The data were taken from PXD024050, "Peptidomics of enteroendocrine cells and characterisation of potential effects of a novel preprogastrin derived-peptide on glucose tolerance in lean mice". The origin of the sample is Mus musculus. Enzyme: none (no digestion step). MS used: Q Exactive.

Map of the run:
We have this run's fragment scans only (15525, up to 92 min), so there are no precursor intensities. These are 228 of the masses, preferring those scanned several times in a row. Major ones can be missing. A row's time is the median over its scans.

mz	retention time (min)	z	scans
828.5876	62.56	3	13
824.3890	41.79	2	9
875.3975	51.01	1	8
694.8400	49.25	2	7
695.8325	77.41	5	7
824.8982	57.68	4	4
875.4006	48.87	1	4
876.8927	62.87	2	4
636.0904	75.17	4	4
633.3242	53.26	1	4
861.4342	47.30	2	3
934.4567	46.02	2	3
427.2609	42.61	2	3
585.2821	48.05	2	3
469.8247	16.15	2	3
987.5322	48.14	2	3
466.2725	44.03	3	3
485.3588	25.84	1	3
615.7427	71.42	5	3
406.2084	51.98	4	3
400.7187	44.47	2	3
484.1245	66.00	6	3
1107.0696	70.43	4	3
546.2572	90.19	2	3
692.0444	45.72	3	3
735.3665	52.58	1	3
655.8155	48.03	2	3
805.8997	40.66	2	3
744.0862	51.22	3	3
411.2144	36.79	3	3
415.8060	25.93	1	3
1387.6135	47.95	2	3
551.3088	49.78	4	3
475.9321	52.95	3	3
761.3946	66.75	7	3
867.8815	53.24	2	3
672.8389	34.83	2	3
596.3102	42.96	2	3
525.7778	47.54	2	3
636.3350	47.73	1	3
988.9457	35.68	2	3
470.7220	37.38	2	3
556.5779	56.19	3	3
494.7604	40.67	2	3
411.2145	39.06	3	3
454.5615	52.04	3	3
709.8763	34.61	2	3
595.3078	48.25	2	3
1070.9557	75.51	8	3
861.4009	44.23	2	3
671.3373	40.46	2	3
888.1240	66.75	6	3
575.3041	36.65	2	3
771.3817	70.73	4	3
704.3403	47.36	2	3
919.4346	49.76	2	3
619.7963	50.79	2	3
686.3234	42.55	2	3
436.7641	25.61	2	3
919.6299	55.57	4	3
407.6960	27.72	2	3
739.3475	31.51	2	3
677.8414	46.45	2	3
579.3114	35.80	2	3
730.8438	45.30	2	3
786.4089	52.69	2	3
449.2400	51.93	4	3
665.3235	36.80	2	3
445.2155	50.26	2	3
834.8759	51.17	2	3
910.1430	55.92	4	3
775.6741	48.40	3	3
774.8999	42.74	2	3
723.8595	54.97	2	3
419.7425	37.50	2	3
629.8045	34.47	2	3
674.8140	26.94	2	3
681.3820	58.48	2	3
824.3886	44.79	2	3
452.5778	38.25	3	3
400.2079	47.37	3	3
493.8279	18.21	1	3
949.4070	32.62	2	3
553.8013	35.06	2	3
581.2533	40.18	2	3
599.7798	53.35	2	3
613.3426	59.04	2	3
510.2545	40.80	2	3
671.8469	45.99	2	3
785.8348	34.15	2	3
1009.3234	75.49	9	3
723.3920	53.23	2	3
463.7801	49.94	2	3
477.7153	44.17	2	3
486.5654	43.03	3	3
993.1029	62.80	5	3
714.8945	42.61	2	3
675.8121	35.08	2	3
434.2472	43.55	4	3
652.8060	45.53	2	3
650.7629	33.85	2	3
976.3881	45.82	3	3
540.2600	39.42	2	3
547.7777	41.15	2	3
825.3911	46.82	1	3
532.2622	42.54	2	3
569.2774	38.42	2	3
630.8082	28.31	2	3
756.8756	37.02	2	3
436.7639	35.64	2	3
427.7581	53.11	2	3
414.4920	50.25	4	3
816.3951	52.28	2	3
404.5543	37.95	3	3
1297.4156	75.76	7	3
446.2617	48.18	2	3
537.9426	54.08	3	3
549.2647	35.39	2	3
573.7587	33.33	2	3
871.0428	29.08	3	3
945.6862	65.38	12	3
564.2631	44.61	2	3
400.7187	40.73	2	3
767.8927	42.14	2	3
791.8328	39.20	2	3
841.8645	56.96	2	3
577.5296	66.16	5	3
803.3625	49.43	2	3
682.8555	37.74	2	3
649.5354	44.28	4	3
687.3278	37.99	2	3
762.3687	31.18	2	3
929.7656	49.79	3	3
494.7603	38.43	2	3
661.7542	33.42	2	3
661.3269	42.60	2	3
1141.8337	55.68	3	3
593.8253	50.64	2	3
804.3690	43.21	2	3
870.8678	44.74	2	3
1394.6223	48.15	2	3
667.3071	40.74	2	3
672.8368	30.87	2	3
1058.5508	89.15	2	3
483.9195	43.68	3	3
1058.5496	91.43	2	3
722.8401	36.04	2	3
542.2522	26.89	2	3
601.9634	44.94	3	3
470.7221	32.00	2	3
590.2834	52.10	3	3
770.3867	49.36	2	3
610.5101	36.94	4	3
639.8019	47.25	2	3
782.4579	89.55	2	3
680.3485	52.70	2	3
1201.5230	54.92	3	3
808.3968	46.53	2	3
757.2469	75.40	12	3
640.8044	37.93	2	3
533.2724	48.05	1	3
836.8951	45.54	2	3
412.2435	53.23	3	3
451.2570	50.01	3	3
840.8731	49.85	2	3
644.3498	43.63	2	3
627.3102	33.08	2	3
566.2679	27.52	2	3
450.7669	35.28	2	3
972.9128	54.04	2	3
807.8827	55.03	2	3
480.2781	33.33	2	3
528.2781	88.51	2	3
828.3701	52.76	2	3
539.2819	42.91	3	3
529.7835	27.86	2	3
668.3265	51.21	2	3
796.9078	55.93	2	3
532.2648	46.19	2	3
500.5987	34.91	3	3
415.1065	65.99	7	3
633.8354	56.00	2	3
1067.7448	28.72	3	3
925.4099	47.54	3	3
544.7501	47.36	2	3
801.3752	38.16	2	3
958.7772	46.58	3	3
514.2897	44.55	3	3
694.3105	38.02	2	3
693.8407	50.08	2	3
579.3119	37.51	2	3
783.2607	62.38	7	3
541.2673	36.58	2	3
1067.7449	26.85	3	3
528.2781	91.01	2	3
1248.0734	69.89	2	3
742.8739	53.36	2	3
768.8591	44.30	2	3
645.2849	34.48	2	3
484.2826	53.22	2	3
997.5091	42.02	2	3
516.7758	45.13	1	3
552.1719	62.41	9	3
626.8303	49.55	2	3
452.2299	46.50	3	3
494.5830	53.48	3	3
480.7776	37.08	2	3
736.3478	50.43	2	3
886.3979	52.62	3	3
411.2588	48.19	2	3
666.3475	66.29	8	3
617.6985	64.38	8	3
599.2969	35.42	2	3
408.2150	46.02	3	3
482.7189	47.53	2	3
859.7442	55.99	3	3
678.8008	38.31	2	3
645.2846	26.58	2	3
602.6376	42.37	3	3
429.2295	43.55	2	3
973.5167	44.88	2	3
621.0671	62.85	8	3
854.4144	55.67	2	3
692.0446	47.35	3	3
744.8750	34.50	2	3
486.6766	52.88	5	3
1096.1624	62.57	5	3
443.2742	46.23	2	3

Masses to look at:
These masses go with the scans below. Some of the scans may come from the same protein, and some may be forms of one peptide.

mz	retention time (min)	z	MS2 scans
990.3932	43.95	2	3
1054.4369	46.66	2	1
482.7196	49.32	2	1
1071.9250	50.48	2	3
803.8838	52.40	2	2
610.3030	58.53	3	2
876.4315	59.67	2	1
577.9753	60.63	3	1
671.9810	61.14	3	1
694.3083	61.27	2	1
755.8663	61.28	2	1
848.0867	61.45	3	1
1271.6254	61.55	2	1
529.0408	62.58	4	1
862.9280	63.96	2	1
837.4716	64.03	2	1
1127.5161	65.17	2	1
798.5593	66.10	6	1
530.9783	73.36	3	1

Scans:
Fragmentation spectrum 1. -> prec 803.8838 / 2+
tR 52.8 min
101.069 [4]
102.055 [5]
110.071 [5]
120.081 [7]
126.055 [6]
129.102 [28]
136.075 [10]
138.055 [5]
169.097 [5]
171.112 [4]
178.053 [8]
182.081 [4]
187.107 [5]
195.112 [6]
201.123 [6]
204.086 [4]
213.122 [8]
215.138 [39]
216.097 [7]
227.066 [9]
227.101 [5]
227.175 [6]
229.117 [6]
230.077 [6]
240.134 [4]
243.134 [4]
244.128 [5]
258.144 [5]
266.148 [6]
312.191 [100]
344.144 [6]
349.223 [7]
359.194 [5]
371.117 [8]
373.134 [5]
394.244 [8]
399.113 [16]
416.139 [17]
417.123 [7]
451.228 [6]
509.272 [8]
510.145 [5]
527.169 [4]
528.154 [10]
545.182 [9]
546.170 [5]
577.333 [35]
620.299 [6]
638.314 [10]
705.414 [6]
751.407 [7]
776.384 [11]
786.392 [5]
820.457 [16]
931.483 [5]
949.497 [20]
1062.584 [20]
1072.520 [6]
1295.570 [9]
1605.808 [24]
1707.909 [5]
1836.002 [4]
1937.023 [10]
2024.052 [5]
Rank 1: (ac)-SDNGELEDKPPAPPV
Probability: 99%
From: Serine/threonine-protein kinase PAK 2 (Pak2, Q8CIN4)
Assigned peaks: 102.055 a1 | 169.097 int. PA | 195.112 int. PP | 215.138 y2 | 227.066 b2-H2O | 230.077 int. DN | 243.134 int. EL | 244.128 int. DK | 266.148 int. PPA | 312.191 y3 | 394.244 int. KPPA | 399.113 b4-NH3 | 416.139 b4 | 527.169 b5-H2O | 528.154 b5-NH3 | 545.182 b5 | 577.333 y6 | 820.457 y8 | 931.483 y9-H2O | 949.497 y9 | 1062.584 y10 | 1295.570 b12

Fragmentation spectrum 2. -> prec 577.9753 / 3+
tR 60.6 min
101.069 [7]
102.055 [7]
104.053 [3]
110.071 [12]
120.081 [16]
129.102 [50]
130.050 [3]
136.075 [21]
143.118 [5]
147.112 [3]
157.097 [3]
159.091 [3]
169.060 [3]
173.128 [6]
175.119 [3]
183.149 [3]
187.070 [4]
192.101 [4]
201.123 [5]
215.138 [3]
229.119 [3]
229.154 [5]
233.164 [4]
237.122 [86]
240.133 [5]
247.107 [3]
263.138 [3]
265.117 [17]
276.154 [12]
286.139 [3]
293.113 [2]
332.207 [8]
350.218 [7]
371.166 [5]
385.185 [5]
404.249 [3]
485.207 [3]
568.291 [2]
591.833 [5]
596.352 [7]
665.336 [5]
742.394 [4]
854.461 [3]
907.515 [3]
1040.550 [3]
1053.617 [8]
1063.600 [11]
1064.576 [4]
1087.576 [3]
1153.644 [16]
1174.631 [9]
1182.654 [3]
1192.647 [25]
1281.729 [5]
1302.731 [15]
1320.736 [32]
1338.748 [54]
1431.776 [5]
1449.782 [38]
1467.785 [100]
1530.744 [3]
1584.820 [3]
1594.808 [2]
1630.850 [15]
Rank 1: TYEGVEAKRFFKKE
Probability: 99%
From: Fatty acid-binding protein, intestinal (Fabp2, P55050)
Assigned peaks: 102.055 imm(E) | 120.081 imm(F) | 129.102 int. GV-CO | 130.050 y1-H2O | 136.075 imm(Y) | 157.097 int. GV | 169.060 int. EG-H2O | 187.070 int. EG | 201.123 int. VE-CO | 229.119 int. VE | 237.122 a2 | 247.107 b2-H2O | 265.117 b2 | 276.154 y2 | 286.139 int. EGV | 293.113 int. YE | 404.249 y3 | 591.833 y9++ | 1053.617 y8 | 1182.654 y9 | 1281.729 y10 | 1320.736 y11-H2O | 1338.748 y11 | 1449.782 y12-H2O | 1467.785 y12 | 1630.850 y13

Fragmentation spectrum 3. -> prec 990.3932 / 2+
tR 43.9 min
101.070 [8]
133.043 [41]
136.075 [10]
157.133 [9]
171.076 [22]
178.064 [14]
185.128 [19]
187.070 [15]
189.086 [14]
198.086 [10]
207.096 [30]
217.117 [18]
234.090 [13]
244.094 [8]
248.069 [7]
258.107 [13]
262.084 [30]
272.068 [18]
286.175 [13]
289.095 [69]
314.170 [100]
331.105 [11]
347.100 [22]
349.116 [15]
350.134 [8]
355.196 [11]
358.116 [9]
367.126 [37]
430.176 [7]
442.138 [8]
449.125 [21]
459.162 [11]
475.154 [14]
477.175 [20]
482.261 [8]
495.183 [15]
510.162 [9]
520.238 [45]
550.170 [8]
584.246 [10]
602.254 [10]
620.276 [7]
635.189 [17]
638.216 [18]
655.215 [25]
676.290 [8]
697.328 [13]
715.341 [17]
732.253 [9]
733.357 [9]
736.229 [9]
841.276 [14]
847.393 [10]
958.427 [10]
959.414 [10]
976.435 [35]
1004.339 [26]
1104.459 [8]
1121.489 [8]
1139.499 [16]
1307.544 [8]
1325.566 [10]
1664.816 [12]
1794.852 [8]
Rank 1: LATSC(cam)SLNEYGEC(cam)QC(cam)TS
Probability: 99%
From: Epithelial cell adhesion molecule (Epcam, Q99JW5)
Assigned peaks: 101.070 imm(Q) | 133.043 imm(C(cam)) | 136.075 imm(Y) | 157.133 a2 | 185.128 b2 | 189.086 y2-H2O | 207.096 y2 | 286.175 b3 | 347.100 int. GEC(cam) | 349.116 y3-H2O | 350.134 int. EYG | 355.196 b4-H2O | 367.126 y3 | 449.125 int. C(cam)QC(cam) | 477.175 y4-H2O | 495.183 y4 | 510.162 int. YGEC(cam) | 520.238 int. LNEY | 550.170 int. C(cam)QC(cam)T | 602.254 b6-H2O | 655.215 y5 | 715.341 b7-H2O | 733.357 b7 | 841.276 y7 | 847.393 b8 | 958.427 b9-H2O | 959.414 b9-NH3 | 976.435 b9 | 1004.339 y8 | 1121.489 b10-H2O | 1139.499 b10 | 1307.544 b12-H2O | 1325.566 b12

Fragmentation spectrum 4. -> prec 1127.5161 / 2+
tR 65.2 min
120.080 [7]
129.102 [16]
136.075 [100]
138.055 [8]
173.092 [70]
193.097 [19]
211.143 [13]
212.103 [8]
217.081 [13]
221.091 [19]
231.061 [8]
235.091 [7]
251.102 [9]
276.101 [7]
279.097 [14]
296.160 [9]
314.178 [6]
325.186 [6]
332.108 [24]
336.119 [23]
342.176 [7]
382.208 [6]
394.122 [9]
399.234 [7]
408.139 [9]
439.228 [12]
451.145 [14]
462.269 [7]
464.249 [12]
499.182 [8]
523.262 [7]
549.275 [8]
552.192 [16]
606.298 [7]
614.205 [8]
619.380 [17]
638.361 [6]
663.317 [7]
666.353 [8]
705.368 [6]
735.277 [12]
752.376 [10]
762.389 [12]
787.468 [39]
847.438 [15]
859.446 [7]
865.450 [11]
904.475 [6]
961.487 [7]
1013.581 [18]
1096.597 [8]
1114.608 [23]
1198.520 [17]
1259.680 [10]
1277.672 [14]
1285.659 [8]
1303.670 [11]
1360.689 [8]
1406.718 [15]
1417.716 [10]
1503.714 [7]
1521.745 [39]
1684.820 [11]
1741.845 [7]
Rank 1: IPLPPTPAPETYEDYGYDDT
Probability: 90%
From: KH domain-containing, RNA-binding, signal transduction-associated protein 1 (Khdrbs1, Q60749)
Assigned peaks: 136.075 imm(Y) | 193.097 int. YG-CO | 211.143 b2 | 217.081 y2-H2O | 221.091 int. YG | 231.061 int. DD | 235.091 y2 | 251.102 int. DY-CO | 279.097 int. DY | 296.160 int. PPT | 332.108 y3-H2O | 336.119 int. DYG | 394.122 int. YDD | 408.139 int. YED | 451.145 int. GYDD | 464.249 int. PPTPA | 499.182 int. DYGY | 552.192 y5-H2O | 619.380 b6 | 735.277 int. PETYED | 787.468 b8 | 1096.597 b11-H2O | 1114.608 b11 | 1277.672 b12 | 1406.718 b13 | 1521.745 b14 | 1684.820 b15 | 1741.845 b16

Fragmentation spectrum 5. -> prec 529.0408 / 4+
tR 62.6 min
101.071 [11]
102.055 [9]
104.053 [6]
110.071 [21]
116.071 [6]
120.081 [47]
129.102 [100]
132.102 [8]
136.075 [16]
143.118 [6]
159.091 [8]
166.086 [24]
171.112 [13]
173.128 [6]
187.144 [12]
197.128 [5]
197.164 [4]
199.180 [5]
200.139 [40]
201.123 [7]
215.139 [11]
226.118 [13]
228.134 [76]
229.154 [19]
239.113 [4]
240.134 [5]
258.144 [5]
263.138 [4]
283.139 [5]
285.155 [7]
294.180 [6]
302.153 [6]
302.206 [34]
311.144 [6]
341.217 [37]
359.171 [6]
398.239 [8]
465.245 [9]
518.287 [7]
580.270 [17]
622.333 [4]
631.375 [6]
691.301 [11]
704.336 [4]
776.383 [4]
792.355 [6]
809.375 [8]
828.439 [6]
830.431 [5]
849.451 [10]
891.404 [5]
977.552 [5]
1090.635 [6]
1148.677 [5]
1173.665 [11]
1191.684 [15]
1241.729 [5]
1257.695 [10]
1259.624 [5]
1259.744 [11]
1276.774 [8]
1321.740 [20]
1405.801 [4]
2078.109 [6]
Rank 1: KLGAHDNLKLTITQDGNKF
Probability: 99%
From: Fatty acid-binding protein, intestinal (Fabp2, P55050)
Assigned peaks: 101.071 imm(Q) | 110.071 imm(H) | 120.081 imm(F) | 166.086 y1 | 294.180 y2 | 465.245 y4 | 580.270 y5 | 622.333 b6 | 691.301 y6-NH3 | 792.355 y7-NH3 | 809.375 y7 | 849.451 b8 | 977.552 b9 | 1090.635 b10 | 1173.665 b11-H2O | 1191.684 b11 | 1405.801 b13

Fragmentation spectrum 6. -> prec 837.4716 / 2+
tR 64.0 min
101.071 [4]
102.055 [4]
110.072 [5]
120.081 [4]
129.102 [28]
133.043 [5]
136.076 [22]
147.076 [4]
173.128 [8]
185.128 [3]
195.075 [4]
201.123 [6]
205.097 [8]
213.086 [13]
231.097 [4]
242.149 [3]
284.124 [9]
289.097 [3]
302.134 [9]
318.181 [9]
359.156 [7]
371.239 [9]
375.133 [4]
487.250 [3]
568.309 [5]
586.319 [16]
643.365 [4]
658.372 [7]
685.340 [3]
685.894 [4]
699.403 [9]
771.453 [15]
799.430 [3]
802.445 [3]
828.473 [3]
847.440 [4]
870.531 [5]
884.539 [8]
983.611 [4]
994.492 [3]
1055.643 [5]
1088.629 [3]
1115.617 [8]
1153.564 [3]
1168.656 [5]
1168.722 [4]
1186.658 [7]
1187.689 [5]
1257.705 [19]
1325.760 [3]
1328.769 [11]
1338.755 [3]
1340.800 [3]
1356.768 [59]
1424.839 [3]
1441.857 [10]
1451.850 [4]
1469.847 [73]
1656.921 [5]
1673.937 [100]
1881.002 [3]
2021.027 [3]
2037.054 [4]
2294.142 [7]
Rank 1: (ac)-STAGKVIKC(cam)KAAVLW
Probability: 99%
From: Alcohol dehydrogenase 1 (Adh1, P00329)
Assigned peaks: 102.055 a1 | 133.043 imm(C(cam)) | 205.097 y1 | 213.086 b2-H2O | 231.097 b2 | 242.149 int. AAV | 284.124 b3-H2O | 302.134 b3 | 318.181 y2 | 359.156 b4 | 487.250 b5 | 568.309 b6-H2O | 586.319 b6 | 699.403 b7 | 828.473 precursor-H2O++ | 847.440 y7 | 1088.629 y9 | 1115.617 b10 | 1168.656 b11-H2O | 1186.658 b11 | 1187.689 y10 | 1257.705 b12 | 1328.769 a13 | 1338.755 b13-H2O | 1356.768 b13 | 1441.857 a14 | 1451.850 b14-H2O | 1469.847 b14 | 1673.937 precursor

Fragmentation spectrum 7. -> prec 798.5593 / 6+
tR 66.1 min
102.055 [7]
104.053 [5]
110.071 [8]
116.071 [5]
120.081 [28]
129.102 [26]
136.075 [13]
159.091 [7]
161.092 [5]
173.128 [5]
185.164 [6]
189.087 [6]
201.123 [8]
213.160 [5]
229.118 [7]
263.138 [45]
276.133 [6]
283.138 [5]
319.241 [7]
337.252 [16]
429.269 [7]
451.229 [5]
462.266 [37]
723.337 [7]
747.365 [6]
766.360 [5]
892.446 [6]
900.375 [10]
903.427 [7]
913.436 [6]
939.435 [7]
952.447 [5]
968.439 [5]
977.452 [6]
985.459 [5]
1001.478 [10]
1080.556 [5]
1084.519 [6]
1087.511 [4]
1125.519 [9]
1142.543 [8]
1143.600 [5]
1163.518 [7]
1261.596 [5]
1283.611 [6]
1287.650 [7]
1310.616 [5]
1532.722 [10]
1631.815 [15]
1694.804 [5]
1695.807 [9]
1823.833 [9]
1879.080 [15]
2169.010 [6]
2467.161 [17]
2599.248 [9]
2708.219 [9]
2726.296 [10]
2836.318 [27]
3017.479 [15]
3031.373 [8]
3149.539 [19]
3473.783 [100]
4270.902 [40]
Rank 1: none found

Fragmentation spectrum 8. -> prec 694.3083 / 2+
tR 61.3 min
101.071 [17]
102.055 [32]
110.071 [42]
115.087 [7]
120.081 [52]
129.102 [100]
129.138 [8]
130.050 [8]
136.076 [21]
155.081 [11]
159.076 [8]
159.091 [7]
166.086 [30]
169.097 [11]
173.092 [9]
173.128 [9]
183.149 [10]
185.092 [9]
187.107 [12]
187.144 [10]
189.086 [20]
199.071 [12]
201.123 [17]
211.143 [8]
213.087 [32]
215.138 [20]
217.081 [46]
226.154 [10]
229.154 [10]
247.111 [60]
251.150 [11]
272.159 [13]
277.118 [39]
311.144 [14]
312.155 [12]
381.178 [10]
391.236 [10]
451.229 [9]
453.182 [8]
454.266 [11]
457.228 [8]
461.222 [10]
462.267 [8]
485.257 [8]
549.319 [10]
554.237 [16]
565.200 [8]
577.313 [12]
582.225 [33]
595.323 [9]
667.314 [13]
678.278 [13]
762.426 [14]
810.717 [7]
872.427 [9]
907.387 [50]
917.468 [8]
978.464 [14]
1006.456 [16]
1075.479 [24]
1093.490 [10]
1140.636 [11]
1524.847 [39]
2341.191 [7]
Rank 1: NSNHELPDVSEF
Probability: 99%
From: Endoplasmic reticulum membrane protein complex subunit 7 (Emc7, Q9EP72)
Assigned peaks: 102.055 imm(E) | 110.071 imm(H) | 120.081 imm(F) | 166.086 y1 | 277.118 y2-H2O | 312.155 int. PDV | 453.182 b4 | 565.200 b5-NH3 | 582.225 b5 | 678.278 b6-NH3 | 907.387 b8 | 978.464 a9 | 1006.456 b9 | 1075.479 b10-H2O | 1093.490 b10

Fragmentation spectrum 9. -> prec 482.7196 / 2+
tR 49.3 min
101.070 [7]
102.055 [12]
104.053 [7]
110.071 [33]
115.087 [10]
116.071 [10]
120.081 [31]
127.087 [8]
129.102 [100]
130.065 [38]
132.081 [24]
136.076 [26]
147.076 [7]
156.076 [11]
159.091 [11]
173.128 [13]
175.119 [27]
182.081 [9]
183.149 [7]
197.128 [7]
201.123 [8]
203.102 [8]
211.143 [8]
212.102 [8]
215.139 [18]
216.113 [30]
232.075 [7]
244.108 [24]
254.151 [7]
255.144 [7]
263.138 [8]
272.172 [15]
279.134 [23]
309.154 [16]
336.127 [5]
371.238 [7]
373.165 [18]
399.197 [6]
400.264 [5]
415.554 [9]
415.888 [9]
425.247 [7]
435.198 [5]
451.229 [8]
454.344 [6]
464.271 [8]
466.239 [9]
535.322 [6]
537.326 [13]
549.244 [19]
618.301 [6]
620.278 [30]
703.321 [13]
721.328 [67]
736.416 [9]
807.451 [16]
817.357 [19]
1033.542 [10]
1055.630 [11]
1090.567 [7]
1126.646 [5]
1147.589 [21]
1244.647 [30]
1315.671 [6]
Rank 1: no confident match

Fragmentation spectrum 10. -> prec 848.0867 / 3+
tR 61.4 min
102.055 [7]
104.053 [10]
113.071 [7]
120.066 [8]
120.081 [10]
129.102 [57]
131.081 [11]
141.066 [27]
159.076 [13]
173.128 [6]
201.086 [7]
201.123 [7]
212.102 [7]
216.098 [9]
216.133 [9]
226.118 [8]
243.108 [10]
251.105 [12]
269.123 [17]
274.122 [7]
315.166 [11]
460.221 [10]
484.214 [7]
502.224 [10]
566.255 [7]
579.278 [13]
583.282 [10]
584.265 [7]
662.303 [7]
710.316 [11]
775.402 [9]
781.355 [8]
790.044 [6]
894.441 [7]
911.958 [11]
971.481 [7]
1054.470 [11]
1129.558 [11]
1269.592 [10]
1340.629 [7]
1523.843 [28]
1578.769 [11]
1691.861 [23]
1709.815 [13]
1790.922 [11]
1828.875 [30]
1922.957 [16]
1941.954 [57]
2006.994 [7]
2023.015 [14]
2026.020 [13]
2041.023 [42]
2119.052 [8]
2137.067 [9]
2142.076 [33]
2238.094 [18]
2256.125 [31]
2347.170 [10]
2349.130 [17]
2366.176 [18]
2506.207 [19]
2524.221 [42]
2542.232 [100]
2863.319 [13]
Rank 1: GTQNTVIC(cam)SKLASKC(cam)LAMKAEMT
Probability: 99%
From: Epithelial cell adhesion molecule (Epcam, Q99JW5)
Assigned peaks: 102.055 y1-H2O | 104.053 imm(M) | 120.066 y1 | 131.081 a2 | 141.066 b2-H2O | 159.076 b2 | 173.128 int. TV-CO | 201.086 int. AE | 201.123 int. TV | 216.098 int. NT | 216.133 int. SK | 243.108 int. QN | 251.105 y2 | 269.123 b3-H2O | 274.122 int. IC(cam) | 315.166 int. NTV | 460.221 int. VIC(cam)S | 484.214 b5-H2O | 502.224 b5 | 579.278 y5 | 583.282 b6-H2O | 584.265 b6-NH3 | 662.303 y12-NH3++ | 710.316 y6 | 781.355 y7 | 894.441 y8 | 971.481 y17++ | 1054.470 y9 | 1269.592 y11 | 1340.629 y12 | 1828.875 y16 | 1941.954 y17 | 2023.015 y18-H2O | 2041.023 y18 | 2142.076 y19 | 2238.094 y20-H2O | 2256.125 y20 | 2366.176 y21-H2O | 2542.232 precursor

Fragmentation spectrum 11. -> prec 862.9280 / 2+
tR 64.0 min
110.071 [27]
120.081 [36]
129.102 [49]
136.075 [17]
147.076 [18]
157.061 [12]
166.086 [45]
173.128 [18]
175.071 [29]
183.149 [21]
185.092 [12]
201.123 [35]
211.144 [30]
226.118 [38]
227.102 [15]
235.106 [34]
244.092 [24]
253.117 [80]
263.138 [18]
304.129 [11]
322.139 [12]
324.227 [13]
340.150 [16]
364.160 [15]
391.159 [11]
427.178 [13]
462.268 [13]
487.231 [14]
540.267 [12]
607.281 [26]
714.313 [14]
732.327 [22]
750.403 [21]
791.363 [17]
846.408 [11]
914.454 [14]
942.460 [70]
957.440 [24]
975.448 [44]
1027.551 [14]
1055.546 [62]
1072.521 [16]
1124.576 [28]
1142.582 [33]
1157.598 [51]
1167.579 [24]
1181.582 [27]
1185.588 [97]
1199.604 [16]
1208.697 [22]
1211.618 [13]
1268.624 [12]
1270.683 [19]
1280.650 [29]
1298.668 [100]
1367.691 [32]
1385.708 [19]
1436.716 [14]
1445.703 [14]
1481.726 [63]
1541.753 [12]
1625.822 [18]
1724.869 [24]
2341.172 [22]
Rank 1: GSVPEHPSPSPLLSSSF
Probability: 99%
From: Heterogeneous nuclear ribonucleoproteins C1/C2 (Hnrnpc, Q9Z204)
Assigned peaks: 110.071 imm(H) | 120.081 imm(F) | 147.076 int. SS-CO | 157.061 int. SS-H2O | 166.086 y1 | 173.128 int. LS-CO | 175.071 int. SS | 183.149 int. PL-CO | 185.092 int. PS | 201.123 int. LS | 211.144 int. PL | 226.118 b3-H2O | 227.102 int. PE | 235.106 y2-H2O | 253.117 y2 | 322.139 y3-H2O | 324.227 int. PLL | 340.150 y3 | 364.160 int. PEH | 427.178 y4 | 540.267 y5 | 607.281 b6 | 750.403 y7 | 791.363 b8 | 957.440 b10-H2O | 975.448 b10 | 1157.598 a12 | 1167.579 b12-H2O | 1185.588 b12 | 1270.683 a13 | 1280.650 b13-H2O | 1298.668 b13 | 1367.691 b14-H2O | 1385.708 b14 | 1481.726 y14 | 1541.753 b16-H2O

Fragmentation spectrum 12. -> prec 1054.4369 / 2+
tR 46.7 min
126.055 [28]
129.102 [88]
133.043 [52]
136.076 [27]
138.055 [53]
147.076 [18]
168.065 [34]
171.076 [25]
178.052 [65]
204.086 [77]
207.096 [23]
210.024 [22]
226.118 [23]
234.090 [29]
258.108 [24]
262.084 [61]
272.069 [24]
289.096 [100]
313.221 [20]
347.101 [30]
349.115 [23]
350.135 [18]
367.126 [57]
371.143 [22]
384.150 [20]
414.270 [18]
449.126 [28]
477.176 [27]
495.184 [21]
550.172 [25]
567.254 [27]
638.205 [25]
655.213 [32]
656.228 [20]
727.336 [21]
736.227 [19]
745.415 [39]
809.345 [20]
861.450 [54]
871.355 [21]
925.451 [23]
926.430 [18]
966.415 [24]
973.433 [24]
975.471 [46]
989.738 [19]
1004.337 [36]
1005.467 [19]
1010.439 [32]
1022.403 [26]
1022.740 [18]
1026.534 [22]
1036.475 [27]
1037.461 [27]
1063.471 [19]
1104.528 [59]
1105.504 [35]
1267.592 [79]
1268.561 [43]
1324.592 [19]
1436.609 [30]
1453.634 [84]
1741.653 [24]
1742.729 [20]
Compared with scan 3, this peptide measures about 128.09 Da heavier. Shared peaks include scan 3's y2, y3, y4, y5 and y8. Shifted by that mass: scan 3's b2 to 313.221 (b3 here), b3 to 414.270 (b4 here), b7 to 861.450 (b8 here), b9 to 1104.528 (b10 here), b10 to 1267.592 (b11 here).
Rank 1: KLATSC(cam)SLNEYGEC(cam)QC(cam)TS
Probability: 99%
From: Epithelial cell adhesion molecule (Epcam, Q99JW5)
Assigned peaks: 133.043 imm(C(cam)) | 136.076 imm(Y) | 207.096 y2 | 313.221 b3 | 347.101 int. GEC(cam) | 349.115 y3-H2O | 350.135 int. EYG | 367.126 y3 | 414.270 b4 | 449.126 int. C(cam)QC(cam) | 477.176 y4-H2O | 495.184 y4 | 550.172 int. C(cam)QC(cam)T | 655.213 y5 | 727.336 b13++ | 861.450 b8 | 1004.337 y8 | 1104.528 b10 | 1267.592 b11

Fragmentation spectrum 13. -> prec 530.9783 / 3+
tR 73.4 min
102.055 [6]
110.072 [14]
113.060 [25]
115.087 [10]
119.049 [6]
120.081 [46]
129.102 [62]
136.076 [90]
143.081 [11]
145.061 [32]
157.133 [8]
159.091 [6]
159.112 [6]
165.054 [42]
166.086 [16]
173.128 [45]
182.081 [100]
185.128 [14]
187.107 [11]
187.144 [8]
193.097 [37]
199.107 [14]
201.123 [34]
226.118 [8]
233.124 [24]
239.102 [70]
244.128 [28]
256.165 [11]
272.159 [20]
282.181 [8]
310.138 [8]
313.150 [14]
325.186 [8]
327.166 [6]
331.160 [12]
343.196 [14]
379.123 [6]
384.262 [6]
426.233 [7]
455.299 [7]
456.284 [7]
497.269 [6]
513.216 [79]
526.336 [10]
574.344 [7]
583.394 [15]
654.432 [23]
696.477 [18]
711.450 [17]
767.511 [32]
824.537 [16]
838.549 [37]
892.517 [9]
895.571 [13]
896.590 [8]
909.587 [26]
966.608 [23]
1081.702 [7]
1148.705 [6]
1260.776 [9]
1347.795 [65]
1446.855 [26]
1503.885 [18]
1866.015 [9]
Rank 1: SGVSLAALKKALAAAGY
Probability: 99%
From: Histone H1.4 (H1-4, P43274) (or a close relative)
Assigned peaks: 136.076 imm(Y) | 145.061 b2 | 182.081 y1 | 226.118 b3-H2O | 239.102 y2 | 244.128 b3 | 256.165 int. LAA | 272.159 int. SLA | 310.138 y3 | 313.150 b4-H2O | 331.160 b4 | 343.196 int. SLAA | 384.262 int. AALK | 426.233 b5-H2O | 497.269 b6-H2O | 574.344 y12++ | 892.517 y9 | 1347.795 y14 | 1446.855 y15 | 1503.885 y16

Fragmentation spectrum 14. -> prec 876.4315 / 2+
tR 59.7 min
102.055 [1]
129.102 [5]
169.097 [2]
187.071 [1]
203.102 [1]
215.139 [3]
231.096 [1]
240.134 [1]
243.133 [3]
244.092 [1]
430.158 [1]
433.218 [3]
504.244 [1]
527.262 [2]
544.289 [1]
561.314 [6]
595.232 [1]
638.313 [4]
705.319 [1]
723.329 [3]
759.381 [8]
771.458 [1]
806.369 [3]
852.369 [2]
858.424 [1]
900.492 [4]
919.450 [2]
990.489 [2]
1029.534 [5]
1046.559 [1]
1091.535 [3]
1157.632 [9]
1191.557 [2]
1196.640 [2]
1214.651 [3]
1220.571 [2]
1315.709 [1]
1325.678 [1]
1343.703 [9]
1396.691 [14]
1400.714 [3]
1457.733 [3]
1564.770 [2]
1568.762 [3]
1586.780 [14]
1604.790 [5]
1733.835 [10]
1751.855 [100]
Rank 1: RFEKPLEEKGEGGEF
Probability: 99%
From: SERPINE1 mRNA-binding protein 1 (Serbp1, Q9CY58)
Assigned peaks: 102.055 imm(E) | 244.092 int. GEG | 433.218 b3 | 544.289 b4-NH3 | 561.314 b4 | 595.232 y6 | 705.319 y7-H2O | 723.329 y7 | 771.458 b6 | 852.369 y8 | 900.492 b7 | 1029.534 b8 | 1157.632 b9 | 1191.557 y11 | 1196.640 b10-H2O | 1214.651 b10 | 1325.678 b11-H2O | 1343.703 b11 | 1400.714 b12 | 1457.733 b13 | 1568.762 b14-H2O | 1586.780 b14 | 1751.855 precursor

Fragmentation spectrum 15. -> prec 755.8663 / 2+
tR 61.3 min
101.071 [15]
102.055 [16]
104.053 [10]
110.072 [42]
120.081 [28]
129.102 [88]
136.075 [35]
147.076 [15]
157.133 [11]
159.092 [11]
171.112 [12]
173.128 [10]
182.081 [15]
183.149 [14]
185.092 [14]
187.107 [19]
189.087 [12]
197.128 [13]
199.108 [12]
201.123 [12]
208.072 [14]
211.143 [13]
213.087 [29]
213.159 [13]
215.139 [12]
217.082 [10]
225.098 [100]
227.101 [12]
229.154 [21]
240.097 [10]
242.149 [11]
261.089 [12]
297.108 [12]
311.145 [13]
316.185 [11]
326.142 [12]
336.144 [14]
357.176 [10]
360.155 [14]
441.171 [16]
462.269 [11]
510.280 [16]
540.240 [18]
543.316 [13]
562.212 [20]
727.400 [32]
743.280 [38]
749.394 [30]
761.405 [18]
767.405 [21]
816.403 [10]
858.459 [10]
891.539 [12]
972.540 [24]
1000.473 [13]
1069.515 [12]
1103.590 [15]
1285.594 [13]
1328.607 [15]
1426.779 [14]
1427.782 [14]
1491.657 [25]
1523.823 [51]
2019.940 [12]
Rank 1: TVDSHKQTATASHQ
Probability: 25%
Not ruled out: VAATVTTSASASSSSSP, 10%
The fragments do not clearly separate these candidates.
From: DNA polymerase iota (Poli, Q6R3M4), if the peptide is right
Assigned peaks for the first candidate: 101.071 imm(Q) | 110.072 imm(H) | 147.076 y1 | 173.128 a2 | 201.123 b2 | 540.240 b5 | 1069.515 b10

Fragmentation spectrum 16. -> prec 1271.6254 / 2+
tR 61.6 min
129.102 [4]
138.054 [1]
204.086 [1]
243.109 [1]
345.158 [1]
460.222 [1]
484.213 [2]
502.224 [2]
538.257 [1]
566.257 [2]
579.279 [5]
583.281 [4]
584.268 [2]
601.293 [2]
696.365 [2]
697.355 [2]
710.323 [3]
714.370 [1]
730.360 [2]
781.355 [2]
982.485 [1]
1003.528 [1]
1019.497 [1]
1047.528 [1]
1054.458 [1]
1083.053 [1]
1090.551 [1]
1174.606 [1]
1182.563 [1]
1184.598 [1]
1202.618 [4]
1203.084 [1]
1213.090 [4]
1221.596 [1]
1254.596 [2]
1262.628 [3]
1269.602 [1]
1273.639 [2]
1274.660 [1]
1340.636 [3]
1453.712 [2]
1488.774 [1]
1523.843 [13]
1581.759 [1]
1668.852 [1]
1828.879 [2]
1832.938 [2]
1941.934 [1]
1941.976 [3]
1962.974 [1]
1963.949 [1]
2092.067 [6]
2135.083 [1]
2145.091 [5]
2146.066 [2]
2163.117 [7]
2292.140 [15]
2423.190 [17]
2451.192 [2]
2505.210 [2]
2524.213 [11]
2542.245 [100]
The same neutral mass as scan 10, at another charge and at about the same time. Shared peaks include scan 10's y5, y6, y7, y9, y11, y12, y16 and y17.
Rank 1: GTQNTVIC(cam)SKLASKC(cam)LAMKAEMT
Probability: 99%
From: Epithelial cell adhesion molecule (Epcam, Q99JW5)
Assigned peaks: 243.109 int. QN | 345.158 int. C(cam)LA | 460.222 int. VIC(cam)S | 484.213 b5-H2O | 502.224 b5 | 579.279 y5 | 583.281 b6-H2O | 584.268 b6-NH3 | 601.293 b6 | 696.365 b7-H2O | 697.355 b7-NH3 | 710.323 y6 | 714.370 b7 | 781.355 y7 | 982.485 b18++ | 1054.458 y9 | 1182.563 y10 | 1184.598 b11-H2O | 1202.618 b11 | 1203.084 b22-H2O++ | 1262.628 precursor-H2O++ | 1269.602 y11 | 1273.639 b12 | 1340.636 y12 | 1453.712 y13 | 1488.774 b14 | 1668.852 y15 | 1828.879 y16 | 1832.938 b17 | 1941.976 y17 | 1963.949 b18 | 2092.067 b19 | 2145.091 b20-H2O | 2146.066 b20-NH3 | 2163.117 b20 | 2292.140 b21 | 2423.190 b22 | 2542.245 precursor

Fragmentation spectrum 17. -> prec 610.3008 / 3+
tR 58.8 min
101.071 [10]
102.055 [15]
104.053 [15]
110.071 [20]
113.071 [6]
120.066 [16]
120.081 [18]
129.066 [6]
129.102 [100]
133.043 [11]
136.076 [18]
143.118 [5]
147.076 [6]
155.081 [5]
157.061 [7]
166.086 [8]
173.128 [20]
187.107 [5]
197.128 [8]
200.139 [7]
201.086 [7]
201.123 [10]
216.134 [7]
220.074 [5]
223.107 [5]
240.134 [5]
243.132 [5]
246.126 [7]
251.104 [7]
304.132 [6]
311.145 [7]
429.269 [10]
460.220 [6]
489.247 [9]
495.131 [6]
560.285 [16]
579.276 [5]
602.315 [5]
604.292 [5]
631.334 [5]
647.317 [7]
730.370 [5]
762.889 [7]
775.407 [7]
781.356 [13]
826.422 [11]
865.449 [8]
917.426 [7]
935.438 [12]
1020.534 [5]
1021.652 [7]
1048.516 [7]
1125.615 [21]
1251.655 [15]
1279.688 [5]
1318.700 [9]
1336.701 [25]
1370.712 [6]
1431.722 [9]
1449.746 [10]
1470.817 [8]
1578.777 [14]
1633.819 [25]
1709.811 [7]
Against scan 16, this peptide measures about 713.36 Da lighter. Shared peaks include scan 16's y5 and y7. Moved by the same mass: that scan's b12 to 560.285 (b5 here), b14 to 775.407 (b7 here), b20 to 1449.746 (b13 here), b21 to 1578.777 (b14 here), b22 to 1709.811 (b15 here).
Rank 1: C(cam)SKLASKC(cam)LAMKAEMT
Probability: 99%
From: Epithelial cell adhesion molecule (Epcam, Q99JW5)
Assigned peaks: 102.055 y1-H2O | 104.053 imm(M) | 120.066 y1 | 133.043 a1 | 220.074 a2 | 251.104 y2 | 460.220 int. MKAE | 489.247 b4 | 560.285 b5 | 579.276 y5 | 604.292 precursor-H2O+++ | 647.317 b6 | 775.407 b7 | 781.356 y7 | 826.422 y15-NH3++ | 917.426 b8-H2O | 935.438 b8 | 1020.534 a9 | 1048.516 b9 | 1431.722 b13-H2O | 1449.746 b13 | 1578.777 b14 | 1709.811 b15

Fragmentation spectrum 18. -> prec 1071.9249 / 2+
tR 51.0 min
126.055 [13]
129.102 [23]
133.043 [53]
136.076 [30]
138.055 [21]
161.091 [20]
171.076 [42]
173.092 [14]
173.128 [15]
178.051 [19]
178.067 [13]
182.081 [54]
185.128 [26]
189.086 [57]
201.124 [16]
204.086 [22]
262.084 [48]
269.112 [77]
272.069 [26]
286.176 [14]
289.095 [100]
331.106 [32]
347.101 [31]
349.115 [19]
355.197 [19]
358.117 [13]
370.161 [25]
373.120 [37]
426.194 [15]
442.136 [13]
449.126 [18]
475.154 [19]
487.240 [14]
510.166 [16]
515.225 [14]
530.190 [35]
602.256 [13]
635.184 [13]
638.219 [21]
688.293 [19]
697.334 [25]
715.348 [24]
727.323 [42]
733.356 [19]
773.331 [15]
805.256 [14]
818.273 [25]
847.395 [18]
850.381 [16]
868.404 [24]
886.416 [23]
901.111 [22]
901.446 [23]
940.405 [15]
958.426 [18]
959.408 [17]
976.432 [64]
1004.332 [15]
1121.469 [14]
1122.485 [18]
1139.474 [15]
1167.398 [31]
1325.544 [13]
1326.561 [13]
Against scan 3, this peptide measures about 163.06 Da heavier. The peaks in common include that scan's b2, b3, b7, b8, b9 and b12. Moved by the same mass: that scan's y2 to 370.161 (y3 here), y3 to 530.190 (y4 here), y5 to 818.273 (y6 here), y7 to 1004.332 (y8 here), y8 to 1167.398 (y9 here).
Rank 1: LATSC(cam)SLNEYGEC(cam)QC(cam)TSY
Probability: 99%
From: Epithelial cell adhesion molecule (Epcam, Q99JW5)
Assigned peaks: 133.043 imm(C(cam)) | 136.076 imm(Y) | 182.081 y1 | 185.128 b2 | 269.112 y2 | 286.176 b3 | 331.106 int. TSC(cam)-H2O | 347.101 int. GEC(cam) | 349.115 int. TSC(cam) | 355.197 b4-H2O | 370.161 y3 | 449.126 int. C(cam)QC(cam) | 510.166 int. YGEC(cam) | 515.225 b5-H2O | 530.190 y4 | 602.256 b6-H2O | 715.348 b7-H2O | 733.356 b7 | 818.273 y6 | 847.395 b8 | 958.426 b9-H2O | 959.408 b9-NH3 | 976.432 b9 | 1004.332 y8 | 1122.485 b10-NH3 | 1167.398 y9 | 1325.544 b12

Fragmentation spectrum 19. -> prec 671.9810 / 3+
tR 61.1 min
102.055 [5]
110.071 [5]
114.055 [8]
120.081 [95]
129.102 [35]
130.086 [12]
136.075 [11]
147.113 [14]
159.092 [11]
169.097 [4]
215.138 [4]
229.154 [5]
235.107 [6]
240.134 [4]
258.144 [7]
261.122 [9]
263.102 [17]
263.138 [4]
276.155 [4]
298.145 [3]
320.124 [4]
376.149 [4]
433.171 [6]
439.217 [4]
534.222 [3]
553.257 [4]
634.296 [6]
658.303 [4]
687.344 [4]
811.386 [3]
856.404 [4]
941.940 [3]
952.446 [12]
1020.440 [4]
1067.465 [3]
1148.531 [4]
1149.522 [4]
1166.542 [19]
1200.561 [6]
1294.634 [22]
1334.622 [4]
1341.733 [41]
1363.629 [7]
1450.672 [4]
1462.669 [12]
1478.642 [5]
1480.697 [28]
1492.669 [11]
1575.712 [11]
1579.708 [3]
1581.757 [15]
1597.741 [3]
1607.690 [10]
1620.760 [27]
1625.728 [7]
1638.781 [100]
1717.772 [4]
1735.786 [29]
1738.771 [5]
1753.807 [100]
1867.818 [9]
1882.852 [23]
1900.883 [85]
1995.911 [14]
Rank 1: (ac)-AFDGTWKVDRNENYEK
Probability: 99%
From: Fatty acid-binding protein, intestinal (Fabp2, P55050)
Assigned peaks: 102.055 imm(E) | 114.055 b1 | 120.081 imm(F) | 129.102 y1-H2O | 130.086 y1-NH3 | 136.075 imm(Y) | 147.113 y1 | 159.092 imm(W) | 235.107 int. FD-CO | 258.144 y2-H2O | 261.122 b2 | 263.102 int. FD | 276.155 y2 | 320.124 int. FDG | 376.149 b3 | 433.171 b4 | 439.217 y3 | 534.222 b5 | 553.257 y4 | 634.296 y15+++ | 658.303 b11-NH3++ | 811.386 y13-NH3++ | 941.940 y15-H2O++ | 952.446 y7 | 1067.465 y8 | 1148.531 y9-H2O | 1149.522 y9-NH3 | 1166.542 y9 | 1294.634 y10 | 1480.697 y11 | 1575.712 b13 | 1581.757 y12 | 1620.760 y13-H2O | 1638.781 y13 | 1735.786 y14-H2O | 1738.771 b14 | 1753.807 y14 | 1867.818 b15 | 1882.852 y15-H2O | 1900.883 y15

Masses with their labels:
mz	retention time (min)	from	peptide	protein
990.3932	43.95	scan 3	LATSC(cam)SLNEYGEC(cam)QC(cam)TS	Epcam
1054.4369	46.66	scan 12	KLATSC(cam)SLNEYGEC(cam)QC(cam)TS	Epcam
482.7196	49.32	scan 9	unassigned	-
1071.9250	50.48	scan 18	LATSC(cam)SLNEYGEC(cam)QC(cam)TSY	Epcam
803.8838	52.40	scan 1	(ac)-SDNGELEDKPPAPPV	Pak2
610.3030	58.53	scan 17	C(cam)SKLASKC(cam)LAMKAEMT	Epcam
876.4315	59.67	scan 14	RFEKPLEEKGEGGEF	Serbp1
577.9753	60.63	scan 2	TYEGVEAKRFFKKE	Fabp2
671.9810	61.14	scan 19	(ac)-AFDGTWKVDRNENYEK	Fabp2
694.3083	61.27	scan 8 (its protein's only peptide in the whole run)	NSNHELPDVSEF	Emc7 (rests on one peptide)
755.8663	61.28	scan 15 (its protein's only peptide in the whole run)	TVDSHKQTATASHQ (only a guess)	Poli, if the peptide is right (rests on one peptide)
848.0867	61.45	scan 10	GTQNTVIC(cam)SKLASKC(cam)LAMKAEMT	Epcam
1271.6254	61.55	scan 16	GTQNTVIC(cam)SKLASKC(cam)LAMKAEMT	Epcam
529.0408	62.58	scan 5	KLGAHDNLKLTITQDGNKF	Fabp2
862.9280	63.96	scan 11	GSVPEHPSPSPLLSSSF	Hnrnpc
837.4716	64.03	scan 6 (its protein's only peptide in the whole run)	(ac)-STAGKVIKC(cam)KAAVLW	Adh1 (rests on one peptide)
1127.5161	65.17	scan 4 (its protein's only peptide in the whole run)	IPLPPTPAPETYEDYGYDDT	Khdrbs1 (rests on one peptide)
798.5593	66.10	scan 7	unassigned	-
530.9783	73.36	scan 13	SGVSLAALKKALAAAGY	H1-4 (or a close relative)

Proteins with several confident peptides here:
- Scans 2, 5 and 19: 3 peptides of Fatty acid-binding protein, intestinal (Fabp2, P55050). These scans cover residues 2-17, 30-48 and 119-132 of its 132 residues.
- Scans 3, 10, 12, 16, 17 and 18: 5 peptides of Epithelial cell adhesion molecule (Epcam, Q99JW5). These scans cover residues 33-74 of its 315 residues.